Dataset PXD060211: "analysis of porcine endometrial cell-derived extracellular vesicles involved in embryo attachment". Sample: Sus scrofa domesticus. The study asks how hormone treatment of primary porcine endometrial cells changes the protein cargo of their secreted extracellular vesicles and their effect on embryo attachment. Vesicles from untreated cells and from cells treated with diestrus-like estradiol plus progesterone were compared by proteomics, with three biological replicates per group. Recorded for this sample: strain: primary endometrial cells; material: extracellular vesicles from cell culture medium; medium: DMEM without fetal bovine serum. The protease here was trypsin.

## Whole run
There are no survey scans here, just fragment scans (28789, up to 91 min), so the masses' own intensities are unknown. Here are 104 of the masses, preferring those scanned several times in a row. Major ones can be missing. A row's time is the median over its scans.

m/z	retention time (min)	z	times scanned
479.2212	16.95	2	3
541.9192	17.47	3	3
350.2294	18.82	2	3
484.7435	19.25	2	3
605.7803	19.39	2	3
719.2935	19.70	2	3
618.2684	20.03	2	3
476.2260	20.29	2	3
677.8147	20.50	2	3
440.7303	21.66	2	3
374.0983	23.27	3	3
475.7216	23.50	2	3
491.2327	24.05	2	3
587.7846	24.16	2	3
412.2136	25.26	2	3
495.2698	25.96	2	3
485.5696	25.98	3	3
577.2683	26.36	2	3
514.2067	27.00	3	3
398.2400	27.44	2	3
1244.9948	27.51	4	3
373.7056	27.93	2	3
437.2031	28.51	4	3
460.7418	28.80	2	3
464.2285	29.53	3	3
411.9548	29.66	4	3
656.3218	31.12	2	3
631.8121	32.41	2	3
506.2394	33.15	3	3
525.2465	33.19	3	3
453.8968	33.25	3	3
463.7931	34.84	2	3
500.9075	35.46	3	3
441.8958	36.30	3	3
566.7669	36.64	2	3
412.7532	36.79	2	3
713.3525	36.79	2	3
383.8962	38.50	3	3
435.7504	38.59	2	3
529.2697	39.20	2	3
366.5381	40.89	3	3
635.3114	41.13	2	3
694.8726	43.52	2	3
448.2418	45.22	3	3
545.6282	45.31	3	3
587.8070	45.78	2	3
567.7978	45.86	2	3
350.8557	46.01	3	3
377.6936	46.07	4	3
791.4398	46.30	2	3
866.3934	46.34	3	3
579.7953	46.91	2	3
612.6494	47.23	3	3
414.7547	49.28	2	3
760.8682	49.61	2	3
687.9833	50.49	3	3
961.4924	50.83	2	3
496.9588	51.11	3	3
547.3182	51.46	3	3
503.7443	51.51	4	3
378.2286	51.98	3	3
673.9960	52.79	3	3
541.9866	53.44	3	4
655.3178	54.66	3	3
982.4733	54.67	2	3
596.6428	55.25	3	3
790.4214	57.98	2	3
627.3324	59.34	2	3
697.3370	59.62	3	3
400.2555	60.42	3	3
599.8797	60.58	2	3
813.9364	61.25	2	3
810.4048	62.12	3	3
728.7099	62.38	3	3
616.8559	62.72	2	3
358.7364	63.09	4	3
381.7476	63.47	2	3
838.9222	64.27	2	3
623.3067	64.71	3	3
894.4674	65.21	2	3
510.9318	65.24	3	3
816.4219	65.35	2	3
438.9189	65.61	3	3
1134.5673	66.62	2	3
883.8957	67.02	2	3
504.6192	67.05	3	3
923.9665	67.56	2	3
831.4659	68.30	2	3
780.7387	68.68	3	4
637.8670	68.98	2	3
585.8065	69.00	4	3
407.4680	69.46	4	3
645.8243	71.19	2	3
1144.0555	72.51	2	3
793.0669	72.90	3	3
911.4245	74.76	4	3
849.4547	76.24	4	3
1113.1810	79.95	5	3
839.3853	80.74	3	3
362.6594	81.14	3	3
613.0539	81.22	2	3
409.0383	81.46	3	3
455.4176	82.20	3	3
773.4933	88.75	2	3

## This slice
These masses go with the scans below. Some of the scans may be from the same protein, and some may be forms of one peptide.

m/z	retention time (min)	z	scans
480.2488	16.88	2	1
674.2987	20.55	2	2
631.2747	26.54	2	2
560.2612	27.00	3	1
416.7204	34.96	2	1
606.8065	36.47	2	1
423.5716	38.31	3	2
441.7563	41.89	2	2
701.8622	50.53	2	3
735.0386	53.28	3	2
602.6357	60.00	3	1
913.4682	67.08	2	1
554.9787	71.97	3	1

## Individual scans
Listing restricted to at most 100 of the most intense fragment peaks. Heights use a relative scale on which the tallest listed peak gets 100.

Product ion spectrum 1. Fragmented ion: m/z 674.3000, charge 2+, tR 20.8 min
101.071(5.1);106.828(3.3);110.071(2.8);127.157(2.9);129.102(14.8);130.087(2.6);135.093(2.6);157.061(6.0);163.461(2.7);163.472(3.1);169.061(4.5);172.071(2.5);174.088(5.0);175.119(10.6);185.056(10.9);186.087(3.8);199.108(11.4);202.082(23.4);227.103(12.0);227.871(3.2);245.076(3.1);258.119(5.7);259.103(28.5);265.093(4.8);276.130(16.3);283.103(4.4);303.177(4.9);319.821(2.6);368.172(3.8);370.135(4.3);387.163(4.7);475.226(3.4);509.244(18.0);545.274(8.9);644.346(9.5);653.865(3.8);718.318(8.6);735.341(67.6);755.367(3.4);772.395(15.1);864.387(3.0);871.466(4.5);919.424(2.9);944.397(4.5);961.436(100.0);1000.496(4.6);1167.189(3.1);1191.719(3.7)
Candidates:
1) SNGQPEPEGNYR (99%)
Peak annotations: y1+ (175.12), y4+ (509.24), y6+ (735.34), y6++ (368.17), y7+ (864.39), y8+ (961.44), b2+ (202.08), b3+ (259.10), b4+ (387.16), y6-NH3+ (718.32), y8-NH3+ (944.40), b2-NH3+ (185.06), b4-NH3+ (370.14), a2+ (174.09), int NG (172.07), int GQ (186.09), int PE-CO (199.11), int PE (227.10), Imm-Q (101.07)

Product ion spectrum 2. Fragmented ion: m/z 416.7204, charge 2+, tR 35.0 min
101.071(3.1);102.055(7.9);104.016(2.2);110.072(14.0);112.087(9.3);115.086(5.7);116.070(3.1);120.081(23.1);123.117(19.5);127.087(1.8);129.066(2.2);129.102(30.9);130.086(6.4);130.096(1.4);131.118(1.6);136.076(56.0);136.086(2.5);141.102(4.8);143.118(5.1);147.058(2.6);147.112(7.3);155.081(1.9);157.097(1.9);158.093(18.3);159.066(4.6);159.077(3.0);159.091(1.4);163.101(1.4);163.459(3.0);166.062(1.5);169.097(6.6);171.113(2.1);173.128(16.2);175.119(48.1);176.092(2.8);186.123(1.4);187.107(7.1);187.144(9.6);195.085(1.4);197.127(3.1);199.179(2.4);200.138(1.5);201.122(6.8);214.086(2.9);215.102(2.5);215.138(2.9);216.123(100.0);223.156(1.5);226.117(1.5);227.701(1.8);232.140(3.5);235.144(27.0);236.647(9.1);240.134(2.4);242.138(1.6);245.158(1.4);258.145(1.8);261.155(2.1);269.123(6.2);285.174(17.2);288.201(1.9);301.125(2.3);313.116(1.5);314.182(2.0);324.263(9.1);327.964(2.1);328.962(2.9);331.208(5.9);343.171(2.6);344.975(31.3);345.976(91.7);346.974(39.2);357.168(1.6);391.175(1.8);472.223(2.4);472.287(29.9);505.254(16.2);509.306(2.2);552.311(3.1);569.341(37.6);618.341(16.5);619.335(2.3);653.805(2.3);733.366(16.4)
Candidates:
1) VDLC[+71.0371]VGR (90%)
Peak annotations: y1+ (175.12), y2+ (232.14), y3+ (331.21), y4+ (505.25), y5+ (618.34), y6+ (733.37), b2+ (215.10), y1-NH3+ (158.09), y3-NH3+ (314.18), a2+ (187.11), Imm-R-NH3 (112.09)

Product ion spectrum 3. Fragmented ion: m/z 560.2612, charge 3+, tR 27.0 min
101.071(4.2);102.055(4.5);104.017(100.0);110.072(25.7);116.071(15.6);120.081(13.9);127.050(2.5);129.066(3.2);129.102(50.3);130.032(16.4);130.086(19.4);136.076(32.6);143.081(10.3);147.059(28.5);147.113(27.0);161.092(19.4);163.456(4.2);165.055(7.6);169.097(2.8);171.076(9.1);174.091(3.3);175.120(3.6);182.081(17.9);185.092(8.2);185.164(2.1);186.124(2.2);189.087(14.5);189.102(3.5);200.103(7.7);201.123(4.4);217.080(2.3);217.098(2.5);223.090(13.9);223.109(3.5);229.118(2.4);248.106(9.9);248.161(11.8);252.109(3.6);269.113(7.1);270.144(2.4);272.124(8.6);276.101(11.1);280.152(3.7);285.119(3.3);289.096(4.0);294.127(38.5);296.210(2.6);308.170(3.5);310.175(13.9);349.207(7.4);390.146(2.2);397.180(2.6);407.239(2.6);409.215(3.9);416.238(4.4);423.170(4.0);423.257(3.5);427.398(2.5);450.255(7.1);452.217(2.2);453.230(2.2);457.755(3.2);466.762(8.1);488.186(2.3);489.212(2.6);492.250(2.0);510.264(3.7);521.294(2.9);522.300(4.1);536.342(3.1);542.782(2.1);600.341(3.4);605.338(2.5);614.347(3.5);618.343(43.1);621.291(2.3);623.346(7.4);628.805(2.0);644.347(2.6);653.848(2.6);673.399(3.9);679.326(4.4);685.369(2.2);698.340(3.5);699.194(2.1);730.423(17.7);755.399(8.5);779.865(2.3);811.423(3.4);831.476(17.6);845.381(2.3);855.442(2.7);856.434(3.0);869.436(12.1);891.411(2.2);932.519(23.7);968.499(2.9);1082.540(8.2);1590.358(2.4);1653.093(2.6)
Candidates:
1) C[+71.0371]FTC[+71.0371]NVNHPATTTK (90%)
Peak annotations: y1+ (147.11), y2+ (248.16), y3+ (349.21), y4+ (450.26), y5+ (521.29), y6+ (618.34), y7+ (755.40), y8+ (869.44), y9+ (968.50), y10+ (1082.54), y11++ (628.81), y12++ (679.33), b3+ (423.17), y1-H2O+ (129.10), y1-NH3+ (130.09), y2-NH3++ (116.07), y6-H2O+ (600.34), a1+ (147.06), a2+ (294.13), int PAT (270.14), int TC[+71.0371]N (390.15), int TC[+71.0371]NV (489.21), Imm-H (110.07), Imm-F (120.08)
Another precursor seems to contribute: STTTGHLIYK/2 at m/z 560.80, with b2+ (189.09), y2+ (310.18), y3+ (423.26), y4+ (536.34), y5+ (673.40), b7+ (698.34), y6+ (730.42), b8+ (811.42), y7+ (831.48), y8+ (932.52)

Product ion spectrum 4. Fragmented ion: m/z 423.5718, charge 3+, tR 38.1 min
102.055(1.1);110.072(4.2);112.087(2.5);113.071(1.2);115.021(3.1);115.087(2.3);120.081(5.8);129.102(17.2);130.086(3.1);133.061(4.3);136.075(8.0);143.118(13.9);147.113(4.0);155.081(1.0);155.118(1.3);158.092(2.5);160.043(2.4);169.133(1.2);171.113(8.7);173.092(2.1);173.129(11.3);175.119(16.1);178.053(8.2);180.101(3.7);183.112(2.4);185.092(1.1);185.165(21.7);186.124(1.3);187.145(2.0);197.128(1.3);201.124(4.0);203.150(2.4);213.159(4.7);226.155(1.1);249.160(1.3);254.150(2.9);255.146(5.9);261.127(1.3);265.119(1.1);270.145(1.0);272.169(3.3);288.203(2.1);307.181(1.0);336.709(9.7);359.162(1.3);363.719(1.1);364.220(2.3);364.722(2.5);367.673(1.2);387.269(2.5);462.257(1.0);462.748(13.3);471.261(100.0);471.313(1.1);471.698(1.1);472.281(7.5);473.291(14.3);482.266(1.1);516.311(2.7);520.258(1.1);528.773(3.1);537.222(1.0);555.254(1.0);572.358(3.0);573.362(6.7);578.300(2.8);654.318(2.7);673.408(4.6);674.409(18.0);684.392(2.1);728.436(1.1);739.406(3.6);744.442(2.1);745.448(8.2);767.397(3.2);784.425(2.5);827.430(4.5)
Candidates:
1) LVDPGDREVLR (99%)
Peak annotations: y1+ (175.12), y2+ (288.20), y3+ (387.27), y4+ (516.31), y5++ (336.71), y8++ (471.26), y9++ (528.77), y10++ (578.30), b2+ (213.16), b5+ (482.27), y1-NH3+ (158.09), y7-NH3+ (827.43), y8-H2O++ (462.26), y8-NH3++ (462.75), y9-NH3++ (520.26), a2+ (185.17), int PG (155.08), int PGDRE (555.25), int PGDREV (654.32), Imm-E (102.06), Imm-R-NH3 (112.09)

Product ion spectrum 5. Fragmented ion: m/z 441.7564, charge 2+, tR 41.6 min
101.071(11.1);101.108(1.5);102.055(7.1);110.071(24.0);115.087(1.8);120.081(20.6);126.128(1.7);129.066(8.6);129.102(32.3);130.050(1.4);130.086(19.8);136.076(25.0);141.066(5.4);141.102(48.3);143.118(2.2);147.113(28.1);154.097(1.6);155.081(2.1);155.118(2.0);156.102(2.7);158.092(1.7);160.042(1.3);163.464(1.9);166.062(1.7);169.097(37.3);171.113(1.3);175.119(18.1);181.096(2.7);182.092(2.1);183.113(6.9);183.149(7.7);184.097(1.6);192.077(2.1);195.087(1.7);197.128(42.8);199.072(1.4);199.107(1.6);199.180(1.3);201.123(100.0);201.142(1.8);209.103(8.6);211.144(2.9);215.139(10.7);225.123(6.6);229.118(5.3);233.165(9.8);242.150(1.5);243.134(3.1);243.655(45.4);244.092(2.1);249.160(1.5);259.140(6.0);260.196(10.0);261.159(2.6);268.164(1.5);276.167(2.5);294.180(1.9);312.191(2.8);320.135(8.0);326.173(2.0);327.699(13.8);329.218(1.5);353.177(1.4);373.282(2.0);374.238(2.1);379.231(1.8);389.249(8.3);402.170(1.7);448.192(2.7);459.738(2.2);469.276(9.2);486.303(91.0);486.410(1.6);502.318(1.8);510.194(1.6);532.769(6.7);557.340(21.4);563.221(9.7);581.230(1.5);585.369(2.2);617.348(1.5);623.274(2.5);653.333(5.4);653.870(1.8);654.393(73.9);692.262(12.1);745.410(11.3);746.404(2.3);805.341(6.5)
Candidates:
1) DLPAPITR (99%)
Peak annotations: y1+ (175.12), y2+ (276.17), y3+ (389.25), y4+ (486.30), y4++ (243.66), y5+ (557.34), y6+ (654.39), y6++ (327.70), b2+ (229.12), b3+ (326.17), y1-NH3+ (158.09), y2-NH3+ (259.14), y4-NH3+ (469.28), a2+ (201.12), int PA-CO (141.10), int PA (169.10), int LP-CO (183.15), int IT-H2O (197.13), int LP (211.14), int IT (215.14), int PIT-H2O (294.18), int PIT (312.19), int LPAP (379.23)

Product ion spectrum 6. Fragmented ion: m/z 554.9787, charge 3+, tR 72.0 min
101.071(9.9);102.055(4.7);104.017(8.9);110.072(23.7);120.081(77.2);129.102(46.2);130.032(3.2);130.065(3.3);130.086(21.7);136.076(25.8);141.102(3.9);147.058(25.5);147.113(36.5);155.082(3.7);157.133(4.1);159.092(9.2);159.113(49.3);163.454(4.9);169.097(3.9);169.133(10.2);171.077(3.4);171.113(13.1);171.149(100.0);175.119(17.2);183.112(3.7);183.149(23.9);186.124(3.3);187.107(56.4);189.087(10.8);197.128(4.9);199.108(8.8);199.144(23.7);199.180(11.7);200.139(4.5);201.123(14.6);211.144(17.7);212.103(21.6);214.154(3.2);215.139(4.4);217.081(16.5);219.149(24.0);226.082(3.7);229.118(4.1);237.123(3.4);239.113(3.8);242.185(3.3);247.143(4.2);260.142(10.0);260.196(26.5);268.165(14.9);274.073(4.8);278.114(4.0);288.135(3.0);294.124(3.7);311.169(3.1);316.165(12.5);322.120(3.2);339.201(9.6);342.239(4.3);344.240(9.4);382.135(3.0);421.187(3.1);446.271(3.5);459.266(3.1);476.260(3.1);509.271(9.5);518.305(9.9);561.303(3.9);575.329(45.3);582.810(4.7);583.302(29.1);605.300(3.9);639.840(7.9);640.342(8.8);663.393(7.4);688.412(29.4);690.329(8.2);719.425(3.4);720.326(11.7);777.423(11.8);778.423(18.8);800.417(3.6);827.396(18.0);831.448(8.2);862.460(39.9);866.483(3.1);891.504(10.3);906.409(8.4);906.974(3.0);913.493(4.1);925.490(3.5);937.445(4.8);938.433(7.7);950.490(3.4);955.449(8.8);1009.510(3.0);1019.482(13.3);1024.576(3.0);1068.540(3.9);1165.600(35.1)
Candidates:
1) VVSVLPIQHEDWLK (99%)
Peak annotations: y1+ (147.11), y2+ (260.20), y3+ (446.27), y4+ (561.30), y6+ (827.40), y7+ (955.45), y8+ (1068.54), y9+ (1165.60), y9++ (583.30), y10++ (639.84), b2+ (199.14), y1-H2O+ (129.10), y1-NH3+ (130.09), y2-H2O+ (242.19), y7-H2O+ (937.45), y7-NH3+ (938.43), b3-H2O+ (268.17), a2+ (171.15), int PIQ (339.20), int HED (382.14), int PIQH (476.26), int PIQHE (605.30), int PIQHED (720.33), Imm-Q (101.07), Imm-E (102.06), Imm-H (110.07), Imm-W (159.09), y10++ isotope (640.34)

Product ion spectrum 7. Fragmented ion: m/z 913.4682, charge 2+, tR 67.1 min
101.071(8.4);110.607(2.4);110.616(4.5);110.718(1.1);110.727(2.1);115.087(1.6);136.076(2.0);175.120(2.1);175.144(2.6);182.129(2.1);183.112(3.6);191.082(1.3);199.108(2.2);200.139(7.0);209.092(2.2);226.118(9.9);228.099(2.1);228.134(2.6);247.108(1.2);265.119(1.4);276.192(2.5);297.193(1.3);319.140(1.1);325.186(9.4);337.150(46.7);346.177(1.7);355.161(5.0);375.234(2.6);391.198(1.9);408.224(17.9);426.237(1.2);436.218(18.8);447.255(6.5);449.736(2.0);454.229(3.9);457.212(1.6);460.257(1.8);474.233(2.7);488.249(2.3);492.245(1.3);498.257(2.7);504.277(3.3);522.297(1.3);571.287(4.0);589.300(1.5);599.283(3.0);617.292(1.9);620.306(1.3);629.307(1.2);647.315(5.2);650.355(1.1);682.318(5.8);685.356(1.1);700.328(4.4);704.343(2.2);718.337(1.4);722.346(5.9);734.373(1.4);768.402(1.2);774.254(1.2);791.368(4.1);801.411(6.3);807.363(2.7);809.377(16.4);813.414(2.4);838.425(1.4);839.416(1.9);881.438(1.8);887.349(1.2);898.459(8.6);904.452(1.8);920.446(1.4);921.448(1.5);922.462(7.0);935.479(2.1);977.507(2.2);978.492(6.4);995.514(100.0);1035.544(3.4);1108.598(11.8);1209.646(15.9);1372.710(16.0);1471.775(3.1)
Candidates:
1) EPQVYTLPPPAEELSR (99%)
Peak annotations: y1+ (175.12), y3+ (375.23), y4+ (504.28), y7+ (801.41), y8+ (898.46), y8++ (449.74), y9+ (995.51), y9++ (498.26), y10+ (1108.60), y11+ (1209.65), y12+ (1372.71), y13+ (1471.78), b3+ (355.16), b4+ (454.23), b5+ (617.29), b6+ (718.34), y8-NH3+ (881.44), y9-H2O+ (977.51), y9-NH3+ (978.49), b2-H2O+ (209.09), b3-H2O+ (337.15), b4-H2O+ (436.22), b5-H2O+ (599.28), b6-H2O+ (700.33), b7-H2O+ (813.41), a2+ (199.11), a4+ (426.24), a5+ (589.30), int QV-CO (200.14), int PQ (226.12), int QV (228.13), int YT-H2O (247.11), int YT (265.12), int PQV (325.19), int QVY (391.20), int PQVY (488.25), int QVYT (492.25), Imm-Q (101.07), Imm-Y (136.08)

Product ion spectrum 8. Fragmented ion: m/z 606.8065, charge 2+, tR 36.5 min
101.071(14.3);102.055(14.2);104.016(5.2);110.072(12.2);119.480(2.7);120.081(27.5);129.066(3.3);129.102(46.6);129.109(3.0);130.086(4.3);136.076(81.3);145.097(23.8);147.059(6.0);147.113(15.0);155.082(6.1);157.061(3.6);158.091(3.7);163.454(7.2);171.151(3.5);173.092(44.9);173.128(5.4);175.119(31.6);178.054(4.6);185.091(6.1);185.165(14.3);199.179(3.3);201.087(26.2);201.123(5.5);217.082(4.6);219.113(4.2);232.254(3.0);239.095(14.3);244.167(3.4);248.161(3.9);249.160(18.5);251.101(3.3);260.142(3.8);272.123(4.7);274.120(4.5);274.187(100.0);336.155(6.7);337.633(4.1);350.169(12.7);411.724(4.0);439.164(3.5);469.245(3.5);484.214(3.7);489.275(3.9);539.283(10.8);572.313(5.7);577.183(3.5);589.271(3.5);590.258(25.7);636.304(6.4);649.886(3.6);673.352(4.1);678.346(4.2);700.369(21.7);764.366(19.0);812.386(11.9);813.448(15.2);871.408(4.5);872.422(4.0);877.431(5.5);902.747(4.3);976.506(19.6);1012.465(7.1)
Candidates:
1) TAYLQM[+15.9949]NSLR (99%)
Peak annotations: y1+ (175.12), y4+ (489.28), y5+ (636.30), y6+ (764.37), b2+ (173.09), b3+ (336.16), y1-NH3+ (158.09), y5-CH4SO+ (572.31), y6-CH4SO+ (700.37), b2-H2O+ (155.08), a2+ (145.10), Imm-Q (101.07), Imm-Y (136.08)

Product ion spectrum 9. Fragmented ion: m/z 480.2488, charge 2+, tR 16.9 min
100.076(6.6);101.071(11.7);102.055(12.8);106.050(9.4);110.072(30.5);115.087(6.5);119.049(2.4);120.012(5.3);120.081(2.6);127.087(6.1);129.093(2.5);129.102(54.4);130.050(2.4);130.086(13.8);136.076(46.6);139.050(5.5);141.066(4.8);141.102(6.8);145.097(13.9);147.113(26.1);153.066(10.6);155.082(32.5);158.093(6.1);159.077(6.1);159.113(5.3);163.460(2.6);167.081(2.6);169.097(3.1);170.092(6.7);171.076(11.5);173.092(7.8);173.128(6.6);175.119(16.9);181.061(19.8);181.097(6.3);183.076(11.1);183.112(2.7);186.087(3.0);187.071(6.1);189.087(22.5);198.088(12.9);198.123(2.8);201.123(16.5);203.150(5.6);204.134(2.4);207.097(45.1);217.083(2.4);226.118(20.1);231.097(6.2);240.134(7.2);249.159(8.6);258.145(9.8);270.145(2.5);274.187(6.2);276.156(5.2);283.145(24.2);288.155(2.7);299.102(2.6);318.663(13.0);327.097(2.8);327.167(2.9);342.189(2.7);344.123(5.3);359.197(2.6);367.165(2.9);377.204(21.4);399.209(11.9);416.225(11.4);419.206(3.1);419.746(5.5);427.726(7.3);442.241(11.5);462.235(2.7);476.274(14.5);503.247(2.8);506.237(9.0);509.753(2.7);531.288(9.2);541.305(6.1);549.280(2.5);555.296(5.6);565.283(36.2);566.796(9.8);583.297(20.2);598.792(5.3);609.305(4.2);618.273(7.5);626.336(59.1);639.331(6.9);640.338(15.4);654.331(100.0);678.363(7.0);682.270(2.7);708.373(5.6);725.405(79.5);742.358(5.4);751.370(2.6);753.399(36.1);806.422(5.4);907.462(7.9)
Candidates:
1) RGGAGPSAVTS (99%)
Peak annotations: y1+ (106.05), y2+ (207.10), y4+ (377.20), b4+ (342.19), b5+ (399.21), b7+ (583.30), b8+ (654.33), b9+ (753.40), b10++ (427.73), y2-H2O+ (189.09), y3-H2O+ (288.16), b7-H2O+ (565.28), b7-H2O++ (283.15), b8-H2O++ (318.66), a7+ (555.30), a8+ (626.34), a9+ (725.41), int GGA (186.09), int AGP (226.12), int SAV-H2O (240.13), int SAV (258.15)

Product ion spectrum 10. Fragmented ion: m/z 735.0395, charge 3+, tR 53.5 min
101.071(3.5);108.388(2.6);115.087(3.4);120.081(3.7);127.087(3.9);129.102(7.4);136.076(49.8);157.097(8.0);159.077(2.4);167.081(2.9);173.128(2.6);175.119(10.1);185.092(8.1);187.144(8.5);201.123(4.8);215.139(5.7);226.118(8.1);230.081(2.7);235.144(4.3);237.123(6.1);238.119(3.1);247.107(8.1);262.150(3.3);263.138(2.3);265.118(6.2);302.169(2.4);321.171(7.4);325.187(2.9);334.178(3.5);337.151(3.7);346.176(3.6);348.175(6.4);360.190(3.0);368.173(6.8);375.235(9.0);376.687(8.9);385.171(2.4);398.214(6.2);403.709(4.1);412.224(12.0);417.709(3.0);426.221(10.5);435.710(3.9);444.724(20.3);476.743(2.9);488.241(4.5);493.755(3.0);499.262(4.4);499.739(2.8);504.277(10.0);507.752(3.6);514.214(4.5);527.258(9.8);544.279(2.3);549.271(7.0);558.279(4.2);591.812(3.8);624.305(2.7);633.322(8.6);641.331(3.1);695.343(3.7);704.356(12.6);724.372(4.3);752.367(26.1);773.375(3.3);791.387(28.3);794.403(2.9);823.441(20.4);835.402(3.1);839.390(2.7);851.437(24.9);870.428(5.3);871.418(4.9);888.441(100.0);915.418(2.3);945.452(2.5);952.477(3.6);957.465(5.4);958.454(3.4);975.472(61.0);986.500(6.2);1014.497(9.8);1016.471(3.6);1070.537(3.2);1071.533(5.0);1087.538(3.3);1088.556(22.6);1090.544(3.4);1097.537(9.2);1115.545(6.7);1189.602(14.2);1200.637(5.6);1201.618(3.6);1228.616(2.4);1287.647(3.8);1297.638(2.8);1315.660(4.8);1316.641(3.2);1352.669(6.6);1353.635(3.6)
Candidates:
1) GPSREPQVYTLSPSAEELSR (99%)
Peak annotations: y1+ (175.12), y2+ (262.15), y3+ (375.24), y4+ (504.28), y5+ (633.32), y6+ (704.36), y7+ (791.39), y8+ (888.44), y8++ (444.72), y9+ (975.47), y9++ (488.24), y10+ (1088.56), y11+ (1189.60), y12+ (1352.67), b4+ (398.21), b5+ (527.26), b6+ (624.31), b7+ (752.37), b7++ (376.69), b8+ (851.44), b8++ (426.22), b9+ (1014.50), b9++ (507.75), b10+ (1115.55), b10++ (558.28), b12+ (1315.66), y7-H2O+ (773.38), y8-H2O+ (870.43), y8-NH3+ (871.42), y9-H2O+ (957.47), y9-NH3+ (958.45), y10-H2O+ (1070.54), y10-NH3+ (1071.53), b7-NH3++ (368.17), b8-NH3++ (417.71), b10-H2O+ (1097.54), b10-H2O++ (549.27), a2+ (127.09), a5+ (499.26), a7+ (724.37), a8+ (823.44), a9+ (986.50), int PS-CO (157.10), int SA (159.08), int PS-H2O (167.08), int LS-CO (173.13), int PS (185.09), int TL-CO (187.14), int LS (201.12), int TL (215.14), int PQ (226.12), int VY-CO (235.14), int YT-CO (237.12), int YT-H2O (247.11), int VY (263.14), int YT (265.12), int TLS (302.17), int PQV (325.19), int PSAE (385.17), int PSAEE (514.21), int PSREPQ (695.34), Imm-Q (101.07), Imm-Y (136.08)

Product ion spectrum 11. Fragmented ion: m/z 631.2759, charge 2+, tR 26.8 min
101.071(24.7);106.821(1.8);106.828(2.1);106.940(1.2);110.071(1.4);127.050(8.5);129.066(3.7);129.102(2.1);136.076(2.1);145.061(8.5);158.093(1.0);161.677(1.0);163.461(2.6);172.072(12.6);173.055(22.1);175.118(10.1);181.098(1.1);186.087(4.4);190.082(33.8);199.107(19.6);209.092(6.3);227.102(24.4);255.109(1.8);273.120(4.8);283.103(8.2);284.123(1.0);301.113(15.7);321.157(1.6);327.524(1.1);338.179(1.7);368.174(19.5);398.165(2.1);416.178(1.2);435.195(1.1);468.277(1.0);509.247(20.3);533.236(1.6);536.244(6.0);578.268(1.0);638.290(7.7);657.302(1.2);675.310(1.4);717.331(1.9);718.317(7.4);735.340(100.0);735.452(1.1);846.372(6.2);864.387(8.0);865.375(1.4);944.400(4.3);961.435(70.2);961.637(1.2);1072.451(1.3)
Against scan 1, the neutral mass is about 86.05 Da lighter. Recurring here: that scan's y1+, y4+, y6+, y6++, y7+ and y8+. Moved by the same mass: scan 1's b3+ to 173.06 (b2+ here), b4+ to 301.11 (b3+ here).
Candidates:
1) N[+0.9840]GQPEPEGNYR (98%)
Peak annotations: y1+ (175.12), y2+ (338.18), y4+ (509.25), y5+ (638.29), y6+ (735.34), y6++ (368.17), y7+ (864.39), y8+ (961.44), b2+ (173.06), b3+ (301.11), b4+ (398.17), y1-NH3+ (158.09), y2-NH3+ (321.16), y3-NH3+ (435.20), y6-H2O+ (717.33), y6-NH3+ (718.32), y7-H2O+ (846.37), y8-NH3+ (944.40), y9-H2O++ (536.24), b3-H2O+ (283.10), a2+ (145.06), a3+ (273.12), int GN (172.07), int GQ (186.09), int PE-CO (199.11), int PE-H2O (209.09), int PE (227.10), int PEG (284.12), Imm-Q (101.07), Imm-Y (136.08)

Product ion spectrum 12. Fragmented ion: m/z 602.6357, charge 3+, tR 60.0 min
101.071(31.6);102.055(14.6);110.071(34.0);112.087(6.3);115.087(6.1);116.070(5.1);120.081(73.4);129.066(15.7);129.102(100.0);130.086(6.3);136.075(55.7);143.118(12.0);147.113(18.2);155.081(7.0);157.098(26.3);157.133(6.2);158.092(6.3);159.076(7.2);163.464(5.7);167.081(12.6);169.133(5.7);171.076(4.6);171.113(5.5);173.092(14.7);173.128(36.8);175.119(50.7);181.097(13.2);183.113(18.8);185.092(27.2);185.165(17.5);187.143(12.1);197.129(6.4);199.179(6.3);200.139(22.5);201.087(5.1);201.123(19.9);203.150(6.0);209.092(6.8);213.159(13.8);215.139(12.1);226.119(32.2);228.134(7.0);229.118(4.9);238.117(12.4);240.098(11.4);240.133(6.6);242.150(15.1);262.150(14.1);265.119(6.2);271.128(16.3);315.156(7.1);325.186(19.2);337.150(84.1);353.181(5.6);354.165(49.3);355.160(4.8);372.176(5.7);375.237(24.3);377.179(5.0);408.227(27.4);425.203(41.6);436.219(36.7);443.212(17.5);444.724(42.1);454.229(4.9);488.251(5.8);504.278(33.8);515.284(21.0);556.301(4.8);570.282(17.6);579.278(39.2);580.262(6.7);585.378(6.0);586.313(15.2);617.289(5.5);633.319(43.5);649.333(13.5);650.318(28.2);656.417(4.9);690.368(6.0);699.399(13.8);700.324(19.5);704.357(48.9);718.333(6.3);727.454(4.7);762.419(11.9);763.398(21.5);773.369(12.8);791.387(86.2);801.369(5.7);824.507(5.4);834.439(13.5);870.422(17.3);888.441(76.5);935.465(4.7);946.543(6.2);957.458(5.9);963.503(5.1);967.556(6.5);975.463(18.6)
Relative to scan 10, the neutral mass is about 397.21 Da lighter. The peaks in common include that scan's y3+, y4+, y5+, y6+, y7+, y8+, y8++ and y9+. Shifted by that mass: scan 10's b7+ to 355.16 (b3+ here), b8+ to 454.23 (b4+ here), b9+ to 617.29 (b5+ here), b10+ to 718.33 (b6+ here).
Candidates:
1) EPQVYTLSPSAEELSR (99%)
Peak annotations: y1+ (175.12), y2+ (262.15), y3+ (375.24), y4+ (504.28), y5+ (633.32), y6+ (704.36), y7+ (791.39), y8+ (888.44), y8++ (444.72), y9+ (975.46), b3+ (355.16), b4+ (454.23), b5+ (617.29), b6+ (718.33), y1-NH3+ (158.09), y7-H2O+ (773.37), y8-H2O+ (870.42), y9-H2O+ (957.46), b2-H2O+ (209.09), b3-H2O+ (337.15), b4-H2O+ (436.22), b6-H2O+ (700.32), a1+ (102.06), int PQV (325.19), int EEL-H2O (354.17), int EEL (372.18), int AEEL (443.21), int PQVY (488.25), Imm-Q (101.07), Imm-R-NH3 (112.09), Imm-Y (136.08)

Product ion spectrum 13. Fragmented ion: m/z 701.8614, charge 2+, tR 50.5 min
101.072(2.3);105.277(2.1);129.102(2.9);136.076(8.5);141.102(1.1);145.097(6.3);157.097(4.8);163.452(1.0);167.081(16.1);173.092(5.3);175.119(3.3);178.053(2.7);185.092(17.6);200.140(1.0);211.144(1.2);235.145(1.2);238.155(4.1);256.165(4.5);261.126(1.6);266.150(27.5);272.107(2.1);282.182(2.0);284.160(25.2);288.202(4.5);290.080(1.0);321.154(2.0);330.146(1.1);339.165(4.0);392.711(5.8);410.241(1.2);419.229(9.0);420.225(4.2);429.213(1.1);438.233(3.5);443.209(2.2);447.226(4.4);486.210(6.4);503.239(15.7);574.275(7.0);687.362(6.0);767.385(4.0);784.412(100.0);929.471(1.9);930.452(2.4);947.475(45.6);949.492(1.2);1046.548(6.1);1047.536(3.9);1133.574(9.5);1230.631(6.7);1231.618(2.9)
Candidates:
1) TAPSVYPLAPC[+71.0371]GR (90%)
Peak annotations: y1+ (175.12), y4+ (503.24), y5+ (574.28), y6+ (687.36), y7+ (784.41), y7++ (392.71), y8+ (947.48), y9+ (1046.55), y10+ (1133.57), y11+ (1230.63), b2+ (173.09), y4-NH3+ (486.21), y7-NH3+ (767.39), y8-NH3+ (930.45), b4-H2O+ (339.17), b5-H2O+ (438.23), a2+ (145.10), int PS-CO (157.10), int PS-H2O (167.08), int PS (185.09), int PL (211.14), int PSV-H2O (266.15), int PC[+71.0371] (272.11), int PLA (282.18), int PSV (284.16), int PSVY (447.23), Imm-Y (136.08)

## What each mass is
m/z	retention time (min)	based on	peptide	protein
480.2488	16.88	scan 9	RGGAGPSAVTS	PLSCR3
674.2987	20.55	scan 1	SNGQPEPEGNYR	IGHG
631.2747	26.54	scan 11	N[+0.9840]GQPEPEGNYR	IGHG
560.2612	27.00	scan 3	C[+71.0371]FTC[+71.0371]NVNHPATTTK	IGHG
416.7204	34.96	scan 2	VDLC[+71.0371]VGR	IGHG
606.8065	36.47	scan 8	TAYLQM[+15.9949]NSLR	IGHG
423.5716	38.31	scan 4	LVDPGDREVLR	PLSCR3
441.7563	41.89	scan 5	DLPAPITR	IGHG
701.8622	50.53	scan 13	TAPSVYPLAPC[+71.0371]GR	IGHG
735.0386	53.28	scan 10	GPSREPQVYTLSPSAEELSR	IGHG
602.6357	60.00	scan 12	EPQVYTLSPSAEELSR	IGHG
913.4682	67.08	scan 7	EPQVYTLPPPAEELSR	a variant or close relative of IGHG
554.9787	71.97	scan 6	VVSVLPIQHEDWLK	IGHG

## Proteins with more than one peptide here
- Scans 1, 2, 3, 5, 6, 7, 8, 10, 11, 12 and 13: 11 peptides of IgG heavy chain (IGHG, L8B0R9) or of its close relatives.
- Scans 4 and 9: 2 peptides of Phospholipid scramblase (PLSCR3, A0A8D1VN89). These scans cover residues 191-201 and 335-345 of its 345 residues.